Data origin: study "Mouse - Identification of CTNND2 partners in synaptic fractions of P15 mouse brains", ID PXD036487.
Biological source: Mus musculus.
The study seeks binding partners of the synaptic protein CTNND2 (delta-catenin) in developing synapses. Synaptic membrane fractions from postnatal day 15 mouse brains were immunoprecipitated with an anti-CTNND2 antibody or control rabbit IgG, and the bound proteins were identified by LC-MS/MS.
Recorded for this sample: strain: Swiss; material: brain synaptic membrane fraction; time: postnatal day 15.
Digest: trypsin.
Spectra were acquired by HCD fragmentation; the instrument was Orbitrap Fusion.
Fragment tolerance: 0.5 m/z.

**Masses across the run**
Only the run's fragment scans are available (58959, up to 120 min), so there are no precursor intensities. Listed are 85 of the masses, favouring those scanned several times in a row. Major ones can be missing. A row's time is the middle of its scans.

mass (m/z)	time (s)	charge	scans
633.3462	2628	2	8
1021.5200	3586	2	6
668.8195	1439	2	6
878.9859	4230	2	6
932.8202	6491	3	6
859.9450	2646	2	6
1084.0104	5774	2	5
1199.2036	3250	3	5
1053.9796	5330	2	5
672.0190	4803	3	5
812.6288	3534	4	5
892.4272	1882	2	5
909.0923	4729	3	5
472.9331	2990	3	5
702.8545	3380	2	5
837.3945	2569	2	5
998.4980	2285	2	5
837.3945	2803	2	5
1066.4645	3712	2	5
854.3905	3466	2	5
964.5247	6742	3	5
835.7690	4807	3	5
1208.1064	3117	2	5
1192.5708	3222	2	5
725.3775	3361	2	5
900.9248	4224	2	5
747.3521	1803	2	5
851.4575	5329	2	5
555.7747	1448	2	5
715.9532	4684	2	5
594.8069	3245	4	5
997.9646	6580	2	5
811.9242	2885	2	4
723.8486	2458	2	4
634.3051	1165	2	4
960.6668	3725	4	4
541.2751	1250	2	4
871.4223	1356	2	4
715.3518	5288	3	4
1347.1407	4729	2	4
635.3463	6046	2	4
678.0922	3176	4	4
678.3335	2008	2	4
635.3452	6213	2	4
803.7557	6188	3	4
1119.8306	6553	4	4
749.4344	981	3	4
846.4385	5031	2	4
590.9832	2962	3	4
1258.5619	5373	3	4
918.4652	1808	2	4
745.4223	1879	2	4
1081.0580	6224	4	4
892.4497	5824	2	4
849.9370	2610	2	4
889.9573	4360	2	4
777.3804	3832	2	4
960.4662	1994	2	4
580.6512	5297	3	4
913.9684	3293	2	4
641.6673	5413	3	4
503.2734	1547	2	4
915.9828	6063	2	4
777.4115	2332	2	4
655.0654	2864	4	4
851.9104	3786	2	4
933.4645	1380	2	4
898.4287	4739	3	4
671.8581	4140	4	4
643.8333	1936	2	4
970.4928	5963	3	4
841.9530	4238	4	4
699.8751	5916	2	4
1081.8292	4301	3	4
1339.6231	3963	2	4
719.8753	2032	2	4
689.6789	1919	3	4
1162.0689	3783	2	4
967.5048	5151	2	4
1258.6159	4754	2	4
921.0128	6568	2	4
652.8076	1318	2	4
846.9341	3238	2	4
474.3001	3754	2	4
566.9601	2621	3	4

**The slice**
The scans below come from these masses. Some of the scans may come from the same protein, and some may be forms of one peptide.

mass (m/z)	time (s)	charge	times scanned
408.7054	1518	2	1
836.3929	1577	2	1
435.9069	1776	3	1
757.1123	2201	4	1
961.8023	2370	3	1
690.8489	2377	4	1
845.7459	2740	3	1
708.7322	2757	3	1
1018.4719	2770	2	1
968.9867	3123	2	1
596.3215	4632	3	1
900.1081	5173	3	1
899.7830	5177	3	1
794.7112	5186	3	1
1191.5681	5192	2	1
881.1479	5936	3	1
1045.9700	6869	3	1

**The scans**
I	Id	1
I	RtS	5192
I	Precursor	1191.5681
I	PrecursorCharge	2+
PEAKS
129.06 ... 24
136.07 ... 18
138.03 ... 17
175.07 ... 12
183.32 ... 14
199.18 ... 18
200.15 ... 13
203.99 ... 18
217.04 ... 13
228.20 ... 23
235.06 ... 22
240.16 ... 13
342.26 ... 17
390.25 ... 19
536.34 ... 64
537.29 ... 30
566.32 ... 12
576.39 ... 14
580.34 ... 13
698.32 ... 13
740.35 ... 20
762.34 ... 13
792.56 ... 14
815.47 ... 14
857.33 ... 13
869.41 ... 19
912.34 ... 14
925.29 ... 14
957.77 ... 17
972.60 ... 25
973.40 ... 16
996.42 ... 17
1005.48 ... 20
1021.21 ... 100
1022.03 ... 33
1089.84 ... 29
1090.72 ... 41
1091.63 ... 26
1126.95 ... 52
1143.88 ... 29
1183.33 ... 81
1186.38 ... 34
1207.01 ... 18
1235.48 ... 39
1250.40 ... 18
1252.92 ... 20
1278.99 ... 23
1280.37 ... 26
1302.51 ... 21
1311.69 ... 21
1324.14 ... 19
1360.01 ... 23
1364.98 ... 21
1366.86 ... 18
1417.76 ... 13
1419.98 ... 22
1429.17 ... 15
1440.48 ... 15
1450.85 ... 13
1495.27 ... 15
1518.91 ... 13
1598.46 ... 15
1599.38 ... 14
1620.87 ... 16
Fragment annotation:
- y16++, 1021.21
- y4, 536.34
- b10-H2O, 1235.48
- y4 13C, 537.29
- y15++ or b16++, 972.60
- y1-H2O, 129.06
- b2, 228.20
- y6, 740.35
- b8, 1005.48
- y7, 869.41
- Imm-Y, 136.07
- b11, 1366.86
- b3, 342.26
- y13, 1620.87
- b5, 576.39
- b6, 762.34
Best hit: NLNPHWNETFLFEGFPYEK
Chance of being right: 99%
Lower-ranked matches: none
Protein: Synaptotagmin-7 (Syt7, A0A498WGM0)

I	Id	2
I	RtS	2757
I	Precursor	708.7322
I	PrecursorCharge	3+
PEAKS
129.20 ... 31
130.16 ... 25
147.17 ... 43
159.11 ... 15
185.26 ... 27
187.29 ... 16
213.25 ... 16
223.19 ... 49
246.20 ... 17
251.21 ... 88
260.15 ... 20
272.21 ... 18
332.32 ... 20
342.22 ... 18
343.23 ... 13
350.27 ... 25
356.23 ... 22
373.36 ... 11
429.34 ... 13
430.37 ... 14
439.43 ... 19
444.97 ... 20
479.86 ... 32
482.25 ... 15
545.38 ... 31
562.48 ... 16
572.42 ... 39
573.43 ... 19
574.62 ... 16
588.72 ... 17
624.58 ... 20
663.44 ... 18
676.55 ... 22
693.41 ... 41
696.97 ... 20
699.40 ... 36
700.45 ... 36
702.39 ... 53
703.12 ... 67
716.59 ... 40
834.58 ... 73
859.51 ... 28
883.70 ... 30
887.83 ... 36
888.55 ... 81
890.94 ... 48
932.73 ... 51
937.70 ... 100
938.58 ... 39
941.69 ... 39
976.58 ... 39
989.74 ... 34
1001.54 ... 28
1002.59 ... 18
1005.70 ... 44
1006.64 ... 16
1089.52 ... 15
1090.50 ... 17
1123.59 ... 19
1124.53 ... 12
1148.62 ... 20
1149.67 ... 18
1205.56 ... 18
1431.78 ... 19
Fragment annotation:
- y18++, 937.70
- b2, 251.21
- y8, 888.55
- prec-H2O+++, 703.12
- a2, 223.19
- y1, 147.17
- b7, 693.41
- y13++, 716.59
- b10, 976.58
- y5, 572.42
- y17++, 887.83
- y6, 700.45
- b19++, 989.74
- b10-H2O++, 479.86
- y1-H2O, 129.20
- b9-H2O, 859.51
- y9, 1001.54
- b3, 350.27
- y3-H2O, 356.23
- y8++, 444.97
- y10, 1148.62
- b3-H2O, 332.32
- y11++, 624.58
- b11, 1123.59
- b9++, 439.43
- y5 13C, 573.43
- y13, 1431.78
- y9 13C, 1002.59
- y19+++, 663.44
- y10 13C, 1149.67
- y2, 246.20
- b11++, 562.48
- b11 13C, 1124.53
Best hit: HLVNAASPSVFLSTKPTQVK
Chance of being right: 99%
Lower-ranked matches: none
Protein: C2 domain-containing protein 2 (C2cd2, E9Q3C1)

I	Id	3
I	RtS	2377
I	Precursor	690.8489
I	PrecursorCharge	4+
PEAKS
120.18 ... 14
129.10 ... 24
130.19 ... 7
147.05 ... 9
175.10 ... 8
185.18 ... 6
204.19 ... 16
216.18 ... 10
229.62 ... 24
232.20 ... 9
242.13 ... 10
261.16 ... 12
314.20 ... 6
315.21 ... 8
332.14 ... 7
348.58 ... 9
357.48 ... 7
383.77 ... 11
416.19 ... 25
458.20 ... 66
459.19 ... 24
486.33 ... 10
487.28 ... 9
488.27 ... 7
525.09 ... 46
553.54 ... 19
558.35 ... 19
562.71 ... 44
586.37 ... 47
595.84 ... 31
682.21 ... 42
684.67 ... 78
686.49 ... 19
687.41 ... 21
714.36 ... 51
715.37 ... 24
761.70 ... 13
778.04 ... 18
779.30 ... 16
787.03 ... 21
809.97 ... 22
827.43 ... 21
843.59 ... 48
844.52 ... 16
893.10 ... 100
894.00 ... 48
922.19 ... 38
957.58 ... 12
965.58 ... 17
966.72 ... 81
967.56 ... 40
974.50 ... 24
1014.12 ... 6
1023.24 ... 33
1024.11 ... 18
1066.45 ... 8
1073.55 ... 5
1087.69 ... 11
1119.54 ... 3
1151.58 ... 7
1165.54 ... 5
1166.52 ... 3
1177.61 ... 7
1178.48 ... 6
Fragment annotation:
- b16++, 893.10
- b17++, 966.72
- y4, 458.20
- y6, 714.36
- b15++, 843.59
- y5, 586.37
- b14+++, 525.09
- b15+++, 562.71
- b18++, 1023.24
- b16+++, 595.84
- y4++, 229.62
- y8, 974.50
- y6 13C, 715.37
- y4 13C, 459.19
- b14++, 787.03
- y7, 827.43
- b14-H2O++, 778.04
- Imm-F, 120.18
- y2, 232.20
- y1, 175.10
- b18-H2O++, 1014.12
- y9, 1073.55
- b10, 1119.54
Best hit: HQQKDPGLSQSHNDLVFLQQPEGR via the M+2 peak
Chance of being right: 99%
Lower-ranked matches: none
Protein: C2 domain-containing protein 2 (C2cd2, E9Q3C1)

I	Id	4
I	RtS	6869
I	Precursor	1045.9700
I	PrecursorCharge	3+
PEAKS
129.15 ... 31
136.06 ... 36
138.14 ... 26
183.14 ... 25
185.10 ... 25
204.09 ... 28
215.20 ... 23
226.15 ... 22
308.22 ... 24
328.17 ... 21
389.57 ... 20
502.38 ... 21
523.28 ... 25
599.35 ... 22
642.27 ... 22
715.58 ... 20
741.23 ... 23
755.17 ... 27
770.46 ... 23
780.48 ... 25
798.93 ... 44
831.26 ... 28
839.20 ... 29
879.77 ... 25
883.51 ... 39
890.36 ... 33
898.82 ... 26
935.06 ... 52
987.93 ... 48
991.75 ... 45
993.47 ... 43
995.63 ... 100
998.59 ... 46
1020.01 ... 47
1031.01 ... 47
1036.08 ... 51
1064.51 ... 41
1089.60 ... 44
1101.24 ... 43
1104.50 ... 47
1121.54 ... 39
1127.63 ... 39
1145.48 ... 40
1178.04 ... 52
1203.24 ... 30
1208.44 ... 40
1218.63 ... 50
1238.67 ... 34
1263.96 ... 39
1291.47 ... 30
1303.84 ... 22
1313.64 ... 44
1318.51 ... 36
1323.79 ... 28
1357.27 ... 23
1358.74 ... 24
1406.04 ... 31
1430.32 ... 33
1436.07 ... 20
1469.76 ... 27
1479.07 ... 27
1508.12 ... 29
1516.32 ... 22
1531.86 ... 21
Fragment annotation: none
Best hit: unassigned

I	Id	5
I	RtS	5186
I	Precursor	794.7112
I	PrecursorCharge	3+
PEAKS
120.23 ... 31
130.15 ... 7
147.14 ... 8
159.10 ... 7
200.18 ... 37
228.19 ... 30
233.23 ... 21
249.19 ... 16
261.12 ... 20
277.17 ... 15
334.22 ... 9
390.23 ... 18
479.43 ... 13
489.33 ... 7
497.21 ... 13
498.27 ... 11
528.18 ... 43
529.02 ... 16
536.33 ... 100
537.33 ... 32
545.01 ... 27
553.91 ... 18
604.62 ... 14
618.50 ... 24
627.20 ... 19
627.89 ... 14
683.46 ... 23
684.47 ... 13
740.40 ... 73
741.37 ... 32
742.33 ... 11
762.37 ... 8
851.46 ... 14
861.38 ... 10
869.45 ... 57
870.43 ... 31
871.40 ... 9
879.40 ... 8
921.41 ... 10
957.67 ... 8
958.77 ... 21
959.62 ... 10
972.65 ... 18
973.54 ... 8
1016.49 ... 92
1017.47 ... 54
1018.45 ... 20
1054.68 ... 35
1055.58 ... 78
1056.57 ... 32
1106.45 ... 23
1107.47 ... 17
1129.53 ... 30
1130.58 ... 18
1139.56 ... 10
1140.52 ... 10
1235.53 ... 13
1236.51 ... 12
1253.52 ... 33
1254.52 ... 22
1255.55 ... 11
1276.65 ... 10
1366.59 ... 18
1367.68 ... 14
The same neutral mass as scan 1, at another charge and at about the same time. Shared peaks include that scan's b2, b6, b11, y4, y6 and y7.
Fragment annotation:
- y4, 536.33
- y8, 1016.49
- y6, 740.40
- y7, 869.45
- y8 13C, 1017.47
- a2, 200.18
- b10, 1253.52
- y6 13C, 741.37
- y4 13C, 537.33
- Imm-F, 120.23
- y7 13C, 870.43
- y9, 1129.53
- b2, 228.19
- b9-H2O++, 545.01
- b10-H2O++, 618.50
- y5, 683.46
- b9, 1106.45
- b10 13C, 1254.52
- b10++, 627.20
- y15++ or b16++, 972.65
- b11, 1366.59
- y9 13C, 1130.58
- b9++, 553.91
- b9 13C, 1107.47
- y7-H2O, 851.46
- b11 13C, 1367.68
- y5 13C, 684.47
- y10, 1276.65
- b6, 762.37
- y1, 147.14
- y1-NH3, 130.15
- Imm-W, 159.10
Best hit: NLNPHWNETFLFEGFPYEK
Chance of being right: 99%
Lower-ranked matches: none
Protein: Synaptotagmin-7 (Syt7, A0A498WGM0)

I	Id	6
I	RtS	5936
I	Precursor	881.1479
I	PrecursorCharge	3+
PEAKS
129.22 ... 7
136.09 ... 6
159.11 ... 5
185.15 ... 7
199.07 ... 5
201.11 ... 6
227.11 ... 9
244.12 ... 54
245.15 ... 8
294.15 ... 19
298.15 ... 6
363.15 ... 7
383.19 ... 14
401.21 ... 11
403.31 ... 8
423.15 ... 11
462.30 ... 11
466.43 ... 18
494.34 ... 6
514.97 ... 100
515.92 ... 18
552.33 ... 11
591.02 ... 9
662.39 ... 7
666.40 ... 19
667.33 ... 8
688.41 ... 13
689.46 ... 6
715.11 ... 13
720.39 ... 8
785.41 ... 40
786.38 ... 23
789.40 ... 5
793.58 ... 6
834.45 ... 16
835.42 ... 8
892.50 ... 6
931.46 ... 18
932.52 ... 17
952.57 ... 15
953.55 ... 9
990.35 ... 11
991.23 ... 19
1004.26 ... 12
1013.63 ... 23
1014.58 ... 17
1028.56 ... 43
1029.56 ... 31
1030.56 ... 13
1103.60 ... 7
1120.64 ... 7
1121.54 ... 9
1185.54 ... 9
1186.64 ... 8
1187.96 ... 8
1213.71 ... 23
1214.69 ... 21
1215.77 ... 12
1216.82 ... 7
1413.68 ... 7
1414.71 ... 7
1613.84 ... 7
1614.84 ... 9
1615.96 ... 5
Fragment annotation:
- y10++, 514.97
- y2, 244.12
- y10, 1028.56
- y10 13C, 1029.56
- b12, 1213.71
- b12 13C, 1214.69
- y6, 666.40
- y9, 931.46
- y9++, 466.43
- y8, 834.45
- y14++, 715.11
- y19++, 990.35
- y5-NH3, 552.33
- y2-NH3, 227.11
- b16 13C, 1614.84
- y6 13C, 667.33
- y8 13C, 835.42
- y7-NH3, 720.39
- b7, 662.39
- b16, 1613.84
- y1-H2O, 129.22
- b3, 298.15
- b5, 494.34
- b2, 201.11
Best hit: SLPPVPAPPPFLPSSEPPPAPPLDPK
Chance of being right: 90%
Lower-ranked matches: none
Protein: NHS-like protein 1 (Nhsl1, Q8CAF4)

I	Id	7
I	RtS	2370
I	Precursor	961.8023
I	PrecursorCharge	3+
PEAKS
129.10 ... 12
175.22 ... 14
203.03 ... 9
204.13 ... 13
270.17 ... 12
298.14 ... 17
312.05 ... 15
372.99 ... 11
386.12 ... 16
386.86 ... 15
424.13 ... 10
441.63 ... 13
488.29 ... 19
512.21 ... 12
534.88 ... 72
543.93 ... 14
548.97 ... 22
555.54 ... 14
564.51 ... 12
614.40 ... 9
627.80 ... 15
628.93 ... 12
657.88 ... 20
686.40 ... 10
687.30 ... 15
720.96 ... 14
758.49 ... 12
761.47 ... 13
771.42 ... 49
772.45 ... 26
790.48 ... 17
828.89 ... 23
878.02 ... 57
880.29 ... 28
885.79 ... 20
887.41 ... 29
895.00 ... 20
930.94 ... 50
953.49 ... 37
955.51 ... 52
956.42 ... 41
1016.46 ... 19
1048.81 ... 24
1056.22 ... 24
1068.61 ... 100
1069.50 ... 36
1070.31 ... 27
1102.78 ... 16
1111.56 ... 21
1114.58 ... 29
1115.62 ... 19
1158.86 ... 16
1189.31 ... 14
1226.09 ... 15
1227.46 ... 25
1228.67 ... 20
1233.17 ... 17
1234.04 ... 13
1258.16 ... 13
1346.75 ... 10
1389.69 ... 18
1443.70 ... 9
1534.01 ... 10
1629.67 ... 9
Fragment annotation:
- y10, 1068.61
- y10++, 534.88
- y7, 771.42
- y9-H2O, 953.49
- y10 13C, 1069.50
- b10, 1114.58
- b25+++, 880.29
- y7 13C, 772.45
- b11, 1227.46
- y16++, 828.89
- y17++, 885.79
- b12++, 657.88
- y4, 488.29
- b10 13C, 1115.62
- y12++, 627.80
- y1, 175.22
- y14++, 720.96
- b4, 512.21
- b6, 686.40
- b13, 1443.70
- b15, 1629.67
- b11++, 614.40
Best hit: NRIQSSPMTVISEGEGEPAEPADNKAR
Chance of being right: 90%
Lower-ranked matches: none
Protein: NHS-like protein 1 (Nhsl1, Q8CAF4)

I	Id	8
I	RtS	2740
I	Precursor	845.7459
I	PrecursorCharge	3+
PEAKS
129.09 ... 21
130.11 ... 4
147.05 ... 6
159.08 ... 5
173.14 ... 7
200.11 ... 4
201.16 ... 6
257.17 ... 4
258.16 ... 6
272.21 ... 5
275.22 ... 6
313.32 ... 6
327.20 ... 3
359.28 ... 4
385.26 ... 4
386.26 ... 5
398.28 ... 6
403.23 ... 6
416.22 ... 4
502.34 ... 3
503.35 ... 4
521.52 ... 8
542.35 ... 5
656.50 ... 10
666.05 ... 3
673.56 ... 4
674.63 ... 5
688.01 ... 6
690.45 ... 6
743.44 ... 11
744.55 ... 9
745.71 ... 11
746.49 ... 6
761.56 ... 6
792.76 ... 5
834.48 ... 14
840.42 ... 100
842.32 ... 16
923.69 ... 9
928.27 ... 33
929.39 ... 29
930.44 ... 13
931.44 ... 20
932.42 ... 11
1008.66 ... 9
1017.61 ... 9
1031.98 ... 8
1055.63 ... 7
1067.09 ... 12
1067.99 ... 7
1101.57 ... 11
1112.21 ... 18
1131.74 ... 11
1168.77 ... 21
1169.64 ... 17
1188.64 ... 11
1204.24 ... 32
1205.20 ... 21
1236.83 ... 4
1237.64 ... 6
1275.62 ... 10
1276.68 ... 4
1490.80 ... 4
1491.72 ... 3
Fragment annotation:
- y20++, 1204.24
- y1-H2O, 129.09
- y19++, 1168.77
- y18++, 1112.21
- b18++, 1067.09
- b10, 1188.64
- b17++, 1017.61
- b15++, 923.69
- b17-H2O++, 1008.66
- b9++, 521.52
- y2-NH3, 258.16
- y6, 690.45
- b11++, 688.01
- y2, 275.22
- y1, 147.05
- y3, 403.23
- b3, 313.32
- b5, 542.35
- Imm-W, 159.08
- y11++, 674.63
- y2-H2O, 257.17
- b2, 200.11
- y3-H2O, 385.26
- y4, 502.34
Best hit: KAINDLDRDFWNNNESTVQQK
Chance of being right: 99%
Lower-ranked matches: none
Protein: Synaptotagmin-7 (Syt7, A0A498WGM0)

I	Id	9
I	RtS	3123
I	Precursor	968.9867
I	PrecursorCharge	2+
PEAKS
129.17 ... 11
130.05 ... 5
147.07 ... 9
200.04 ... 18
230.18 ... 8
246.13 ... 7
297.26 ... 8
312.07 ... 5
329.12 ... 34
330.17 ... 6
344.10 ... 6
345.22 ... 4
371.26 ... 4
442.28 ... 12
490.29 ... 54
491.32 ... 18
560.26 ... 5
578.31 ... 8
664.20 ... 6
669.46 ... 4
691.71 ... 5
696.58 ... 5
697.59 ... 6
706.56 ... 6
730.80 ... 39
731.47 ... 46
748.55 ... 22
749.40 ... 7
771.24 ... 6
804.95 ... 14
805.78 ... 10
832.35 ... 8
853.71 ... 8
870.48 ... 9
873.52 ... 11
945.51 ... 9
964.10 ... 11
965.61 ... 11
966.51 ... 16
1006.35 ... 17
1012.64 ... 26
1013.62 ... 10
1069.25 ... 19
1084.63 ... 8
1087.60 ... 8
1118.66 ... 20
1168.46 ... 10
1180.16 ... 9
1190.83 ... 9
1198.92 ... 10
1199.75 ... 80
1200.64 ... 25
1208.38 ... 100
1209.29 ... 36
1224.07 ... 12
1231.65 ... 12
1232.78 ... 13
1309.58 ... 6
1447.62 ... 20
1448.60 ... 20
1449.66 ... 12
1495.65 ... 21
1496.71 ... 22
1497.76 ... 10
Fragment annotation:
- y11, 1199.75
- y4, 490.29
- b3, 329.12
- y11 13C, 1200.64
- y14 13C, 1496.71
- y14++, 748.55
- y14, 1495.65
- b14, 1447.62
- b14 13C, 1448.60
- b2, 200.04
- y4 13C, 491.32
- y15++, 804.95
- b4, 442.28
- y1-H2O, 129.17
- y1, 147.07
- y10, 1084.63
- y8-H2O, 832.35
- b10, 1087.60
- y2, 246.13
- y12-H2O, 1309.58
- y12++, 664.20
- b3-NH3, 312.07
Best hit: AQELPAKDFSGTSDPFVK
Chance of being right: 99%
Lower-ranked matches: none
Protein: Synaptotagmin-7 (Syt7, A0A498WGM0)

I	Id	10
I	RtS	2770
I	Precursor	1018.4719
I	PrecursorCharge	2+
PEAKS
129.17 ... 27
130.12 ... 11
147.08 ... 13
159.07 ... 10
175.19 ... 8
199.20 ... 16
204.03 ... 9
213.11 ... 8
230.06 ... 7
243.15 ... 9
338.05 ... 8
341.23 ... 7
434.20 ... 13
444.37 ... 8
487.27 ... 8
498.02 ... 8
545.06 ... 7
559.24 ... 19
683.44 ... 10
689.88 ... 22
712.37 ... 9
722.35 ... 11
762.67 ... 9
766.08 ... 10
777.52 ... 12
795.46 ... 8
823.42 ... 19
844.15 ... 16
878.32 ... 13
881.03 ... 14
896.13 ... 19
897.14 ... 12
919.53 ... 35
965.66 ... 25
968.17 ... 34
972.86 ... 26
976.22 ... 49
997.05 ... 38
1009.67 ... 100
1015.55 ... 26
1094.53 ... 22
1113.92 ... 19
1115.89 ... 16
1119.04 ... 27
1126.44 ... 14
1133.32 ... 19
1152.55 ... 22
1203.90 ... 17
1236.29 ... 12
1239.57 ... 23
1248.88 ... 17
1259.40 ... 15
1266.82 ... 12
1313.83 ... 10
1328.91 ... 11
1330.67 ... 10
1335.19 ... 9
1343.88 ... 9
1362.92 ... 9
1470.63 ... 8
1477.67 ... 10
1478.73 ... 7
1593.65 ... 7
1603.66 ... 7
Fragment annotation:
- prec-H2O++, 1009.67
- y16++, 919.53
- y17++, 968.17
- y1-H2O, 129.17
- y8, 1015.55
- b6, 559.24
- b2, 199.20
- b12, 1259.40
- y1, 147.08
- y3, 434.20
- y7, 878.32
- y6, 777.52
- Imm-W, 159.07
- y11, 1330.67
- y12, 1477.67
- b14-H2O, 1470.63
- b5, 444.37
- y2-H2O, 230.06
- y12 13C, 1478.73
Best hit: TPTSGDFSDLHTQTNWTK
Chance of being right: 99%
Lower-ranked matches: none
Protein: NHS-like protein 1 (Nhsl1, Q8CAF4)

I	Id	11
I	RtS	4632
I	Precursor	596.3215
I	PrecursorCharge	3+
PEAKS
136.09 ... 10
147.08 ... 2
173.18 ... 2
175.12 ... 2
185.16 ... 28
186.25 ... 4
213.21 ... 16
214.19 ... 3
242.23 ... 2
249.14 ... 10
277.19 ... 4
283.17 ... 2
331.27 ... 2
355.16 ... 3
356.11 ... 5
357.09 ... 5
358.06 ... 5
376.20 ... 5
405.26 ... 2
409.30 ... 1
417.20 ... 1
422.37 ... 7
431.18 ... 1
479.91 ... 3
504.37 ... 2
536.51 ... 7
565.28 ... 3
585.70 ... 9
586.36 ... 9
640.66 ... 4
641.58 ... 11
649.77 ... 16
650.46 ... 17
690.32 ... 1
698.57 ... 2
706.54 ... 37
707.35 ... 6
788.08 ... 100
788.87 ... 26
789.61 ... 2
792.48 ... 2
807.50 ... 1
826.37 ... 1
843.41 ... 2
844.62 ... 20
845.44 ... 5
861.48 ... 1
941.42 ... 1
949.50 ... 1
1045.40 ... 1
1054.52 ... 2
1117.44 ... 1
Fragment annotation:
- y12++, 788.08
- y11++, 706.54
- a2, 185.16
- y13++, 844.62
- y10++, 649.77
- b2, 213.21
- Imm-Y, 136.09
- y9++, 585.70
- y8++, 536.51
- y6++, 422.37
- b3, 376.20
- y4, 565.28
- y7++, 479.91
- y6, 843.41
- y4++, 283.17
- y1, 175.12
Best hit: VLYLQVLDYDRFSR
Chance of being right: 99%
Lower-ranked matches: none
Protein: Synaptotagmin-7 (Syt7, A0A498WGM0)

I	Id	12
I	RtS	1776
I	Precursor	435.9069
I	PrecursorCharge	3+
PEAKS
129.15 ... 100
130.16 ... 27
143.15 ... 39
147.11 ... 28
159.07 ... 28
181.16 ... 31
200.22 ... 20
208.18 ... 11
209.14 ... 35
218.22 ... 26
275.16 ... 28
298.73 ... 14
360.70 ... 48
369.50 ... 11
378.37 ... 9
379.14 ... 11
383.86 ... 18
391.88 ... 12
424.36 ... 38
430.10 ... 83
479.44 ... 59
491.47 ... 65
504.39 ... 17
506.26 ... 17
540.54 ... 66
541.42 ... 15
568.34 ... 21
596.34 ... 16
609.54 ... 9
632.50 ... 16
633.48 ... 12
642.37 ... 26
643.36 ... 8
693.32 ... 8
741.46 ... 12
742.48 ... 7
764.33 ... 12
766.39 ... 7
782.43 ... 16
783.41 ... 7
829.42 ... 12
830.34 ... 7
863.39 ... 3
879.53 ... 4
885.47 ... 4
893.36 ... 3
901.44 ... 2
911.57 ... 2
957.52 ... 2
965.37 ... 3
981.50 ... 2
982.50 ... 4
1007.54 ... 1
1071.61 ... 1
Fragment annotation:
- prec-H2O+++, 430.10
- y9++, 540.54
- y8++, 491.47
- b8-H2O++, 479.44
- b7++, 424.36
- b2-NH3, 209.14
- Imm-W, 159.07
- y2, 218.22
- y2-H2O, 200.22
- b5-H2O, 506.26
- y5, 596.34
- y6, 782.43
- y5++, 298.73
- b7-H2O, 829.42
- y6++, 391.88
- b2-H2O, 208.18
- b4-NH3, 379.14
- b7-H2O 13C, 830.34
- y6 13C, 783.41
- y8, 981.50
- b8-H2O, 957.52
- b9-NH3, 1071.61
Best hit: QPVAQWHQLKA
Chance of being right: 95%
Lower-ranked matches: none
Protein: Synaptotagmin-7 (Syt7, A0A498WGM0)

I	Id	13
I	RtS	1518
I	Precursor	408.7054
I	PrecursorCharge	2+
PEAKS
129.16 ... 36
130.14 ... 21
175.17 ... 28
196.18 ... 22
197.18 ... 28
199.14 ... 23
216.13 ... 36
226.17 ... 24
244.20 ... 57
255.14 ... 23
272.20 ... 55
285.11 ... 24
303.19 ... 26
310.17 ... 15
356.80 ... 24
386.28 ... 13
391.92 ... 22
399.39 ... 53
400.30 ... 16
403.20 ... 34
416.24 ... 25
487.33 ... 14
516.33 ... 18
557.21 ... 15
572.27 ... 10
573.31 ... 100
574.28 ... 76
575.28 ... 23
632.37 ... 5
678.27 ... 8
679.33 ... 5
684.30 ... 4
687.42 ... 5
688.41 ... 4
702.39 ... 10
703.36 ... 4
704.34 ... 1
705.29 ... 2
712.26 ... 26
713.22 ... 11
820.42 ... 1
Fragment annotation:
- y5, 573.31
- b2, 244.20
- y2, 272.20
- prec-H2O++, 399.39
- a2, 216.13
- y3, 403.20
- y1, 175.17
- b2-H2O, 226.17
- y2-NH3, 255.14
- y4, 516.33
- y3-NH3 or a4, 386.28
- y6, 702.39
- y6-H2O, 684.30
- y6 13C, 703.36
Best hit: NEGLMPR
Chance of being right: 99%
Lower-ranked matches: none
Protein: NHS-like protein 1 (Nhsl1, Q8CAF4)

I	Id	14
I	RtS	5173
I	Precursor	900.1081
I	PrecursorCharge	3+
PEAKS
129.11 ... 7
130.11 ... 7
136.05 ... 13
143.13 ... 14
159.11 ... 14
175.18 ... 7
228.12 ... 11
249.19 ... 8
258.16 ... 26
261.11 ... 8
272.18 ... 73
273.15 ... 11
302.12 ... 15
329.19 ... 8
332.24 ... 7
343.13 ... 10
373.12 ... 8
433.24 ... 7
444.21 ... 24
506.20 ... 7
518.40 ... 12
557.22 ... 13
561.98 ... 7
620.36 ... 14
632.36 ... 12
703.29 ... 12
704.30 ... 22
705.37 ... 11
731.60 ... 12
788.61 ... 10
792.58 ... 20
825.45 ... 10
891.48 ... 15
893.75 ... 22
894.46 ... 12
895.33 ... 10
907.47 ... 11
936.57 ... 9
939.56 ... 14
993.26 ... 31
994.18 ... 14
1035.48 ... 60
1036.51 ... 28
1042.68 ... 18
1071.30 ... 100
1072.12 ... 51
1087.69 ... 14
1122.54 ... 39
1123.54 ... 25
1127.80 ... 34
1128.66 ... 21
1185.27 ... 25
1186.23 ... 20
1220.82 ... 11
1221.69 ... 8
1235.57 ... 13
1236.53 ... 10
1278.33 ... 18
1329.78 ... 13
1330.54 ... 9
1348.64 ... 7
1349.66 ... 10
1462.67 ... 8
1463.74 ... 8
Fragment annotation: none
Best hit: not identified

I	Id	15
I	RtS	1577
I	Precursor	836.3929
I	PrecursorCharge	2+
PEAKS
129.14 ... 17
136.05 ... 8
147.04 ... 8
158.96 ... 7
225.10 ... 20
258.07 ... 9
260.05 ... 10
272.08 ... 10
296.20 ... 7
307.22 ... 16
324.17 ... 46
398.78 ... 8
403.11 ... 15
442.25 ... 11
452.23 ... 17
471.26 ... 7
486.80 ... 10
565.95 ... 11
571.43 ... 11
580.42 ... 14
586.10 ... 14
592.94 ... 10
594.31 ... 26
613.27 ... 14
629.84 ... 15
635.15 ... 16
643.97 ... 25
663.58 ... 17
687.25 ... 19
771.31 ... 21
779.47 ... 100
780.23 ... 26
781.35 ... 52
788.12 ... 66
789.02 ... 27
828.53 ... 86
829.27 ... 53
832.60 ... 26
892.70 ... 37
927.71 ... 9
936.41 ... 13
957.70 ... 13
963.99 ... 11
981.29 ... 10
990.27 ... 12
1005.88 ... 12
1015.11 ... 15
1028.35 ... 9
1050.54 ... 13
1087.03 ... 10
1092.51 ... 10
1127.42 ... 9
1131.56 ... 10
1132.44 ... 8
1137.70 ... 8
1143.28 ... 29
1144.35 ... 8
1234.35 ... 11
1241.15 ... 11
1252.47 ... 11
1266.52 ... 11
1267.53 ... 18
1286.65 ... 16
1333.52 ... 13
Fragment annotation: none
Best hit: unassigned

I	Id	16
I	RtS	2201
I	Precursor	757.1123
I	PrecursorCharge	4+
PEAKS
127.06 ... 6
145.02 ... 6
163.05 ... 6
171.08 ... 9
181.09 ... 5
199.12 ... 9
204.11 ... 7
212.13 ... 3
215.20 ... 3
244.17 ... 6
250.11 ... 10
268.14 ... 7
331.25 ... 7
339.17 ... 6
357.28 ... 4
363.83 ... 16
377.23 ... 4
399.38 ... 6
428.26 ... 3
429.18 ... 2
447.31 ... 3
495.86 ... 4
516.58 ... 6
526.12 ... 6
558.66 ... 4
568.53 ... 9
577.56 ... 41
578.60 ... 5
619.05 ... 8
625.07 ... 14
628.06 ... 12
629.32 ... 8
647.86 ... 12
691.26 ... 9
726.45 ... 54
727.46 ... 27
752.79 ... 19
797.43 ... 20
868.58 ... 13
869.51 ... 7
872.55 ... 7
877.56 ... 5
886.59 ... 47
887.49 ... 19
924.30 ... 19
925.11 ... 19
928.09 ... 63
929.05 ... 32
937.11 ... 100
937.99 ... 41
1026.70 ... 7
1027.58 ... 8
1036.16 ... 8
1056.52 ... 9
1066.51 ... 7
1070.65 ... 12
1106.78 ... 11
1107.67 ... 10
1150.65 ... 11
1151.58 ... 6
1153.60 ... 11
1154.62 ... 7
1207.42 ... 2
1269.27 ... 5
Fragment annotation:
- b17++, 937.11
- b17-H2O++ or b27+++, 928.09
- y7, 726.45
- b16++, 886.59
- y12++, 577.56
- y7 13C, 727.46
- y8, 797.43
- prec-H2O++++, 752.79
- y7++, 363.83
- b17+++, 625.07
- y9, 868.58
- b11++, 647.86
- y13++, 628.06
- b20-H2O++ or b9, 1070.65
- y12, 1153.60
- b22++, 1150.65
- y11, 1056.52
- y6, 629.32
- y3, 331.25
- y9 13C, 869.51
- y12 13C, 1154.62
- y8++, 399.38
- y2, 244.17
- b16-H2O++, 877.56
- b4, 447.31
- b10, 1207.42
Best hit: DSEDDHTRNHSPSPPVTPTSAAPNLASPK
Chance of being right: 99%
Lower-ranked matches: none
Protein: NHS-like protein 1 (Nhsl1, Q8CAF4)

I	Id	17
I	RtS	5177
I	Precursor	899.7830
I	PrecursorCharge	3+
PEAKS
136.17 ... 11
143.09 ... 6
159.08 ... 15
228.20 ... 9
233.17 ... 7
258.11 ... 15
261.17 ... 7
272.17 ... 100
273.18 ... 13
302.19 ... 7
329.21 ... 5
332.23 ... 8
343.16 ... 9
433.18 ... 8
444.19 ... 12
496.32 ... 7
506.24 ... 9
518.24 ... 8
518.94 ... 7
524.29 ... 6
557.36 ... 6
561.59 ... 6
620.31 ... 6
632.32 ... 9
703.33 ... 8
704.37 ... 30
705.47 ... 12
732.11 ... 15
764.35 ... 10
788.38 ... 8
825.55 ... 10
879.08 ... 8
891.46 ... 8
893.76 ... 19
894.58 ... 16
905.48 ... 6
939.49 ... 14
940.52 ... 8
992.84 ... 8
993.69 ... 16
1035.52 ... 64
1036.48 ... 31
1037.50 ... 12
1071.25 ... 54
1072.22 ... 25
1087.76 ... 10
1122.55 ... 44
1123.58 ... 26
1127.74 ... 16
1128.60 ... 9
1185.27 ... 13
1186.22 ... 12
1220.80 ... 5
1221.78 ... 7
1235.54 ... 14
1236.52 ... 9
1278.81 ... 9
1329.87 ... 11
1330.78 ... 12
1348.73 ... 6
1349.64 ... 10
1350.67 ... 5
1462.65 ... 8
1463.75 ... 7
Fragment annotation:
- y2, 272.17
- y9, 1035.52
- y10 or b9, 1122.55
- y9 13C, 1036.48
- y6, 704.37
- prec-H2O+++, 893.76
- b19++, 1127.74
- Imm-W, 159.08
- y13++ or b12++, 732.11
- y11 or b10, 1235.54
- y6 13C, 705.47
- y4, 444.19
- Imm-Y, 136.17
- y19++, 1087.76
- y12, 1349.64
- b4-H2O, 506.24
- b3-H2O, 343.16
- y14++ or b13++, 788.38
- y13 or b12, 1462.65
- y9++, 518.24
- a4, 496.32
- b11, 1348.73
- b4, 524.29
- y12 13C, 1350.67
Best hit: WSSYPPKEFILNISPYAPYGDPR
Chance of being right: 90%
Lower-ranked matches: none
Protein: Synaptotagmin-7 (Syt7, A0A498WGM0)

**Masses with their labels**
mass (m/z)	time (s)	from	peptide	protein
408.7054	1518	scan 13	NEGLMPR	Nhsl1
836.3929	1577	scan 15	not assigned	-
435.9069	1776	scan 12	QPVAQWHQLKA	Syt7
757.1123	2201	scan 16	DSEDDHTRNHSPSPPVTPTSAAPNLASPK	Nhsl1
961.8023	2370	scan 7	NRIQSSPMTVISEGEGEPAEPADNKAR	Nhsl1
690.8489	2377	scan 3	HQQKDPGLSQSHNDLVFLQQPEGR via the M+2 peak	C2cd2
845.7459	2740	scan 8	KAINDLDRDFWNNNESTVQQK	Syt7
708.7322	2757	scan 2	HLVNAASPSVFLSTKPTQVK	C2cd2
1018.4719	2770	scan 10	TPTSGDFSDLHTQTNWTK	Nhsl1
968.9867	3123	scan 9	AQELPAKDFSGTSDPFVK	Syt7
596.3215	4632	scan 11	VLYLQVLDYDRFSR	Syt7
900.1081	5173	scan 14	not assigned	-
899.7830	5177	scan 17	WSSYPPKEFILNISPYAPYGDPR	Syt7
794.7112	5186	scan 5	NLNPHWNETFLFEGFPYEK	Syt7
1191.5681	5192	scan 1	NLNPHWNETFLFEGFPYEK	Syt7
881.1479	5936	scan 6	SLPPVPAPPPFLPSSEPPPAPPLDPK	Nhsl1
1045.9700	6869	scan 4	not assigned	-

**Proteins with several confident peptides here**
- Scans 1, 5, 8, 9, 11, 12 and 17: 6 peptides of Synaptotagmin-7 (Syt7, A0A498WGM0). These scans cover residues 69-112, 443-460, 479-497, 502-515 and 677-687 of its 687 residues.
- Scans 2 and 3: 2 peptides of C2 domain-containing protein 2 (C2cd2, E9Q3C1). These scans cover residues 214-233 and 639-662 of its 696 residues.
- Scans 6, 7, 10, 13 and 16: 5 peptides of NHS-like protein 1 (Nhsl1, Q8CAF4). These scans cover residues 179-196, 998-1023, 1363-1391, 1473-1479 and 1506-1532 of its 1587 residues.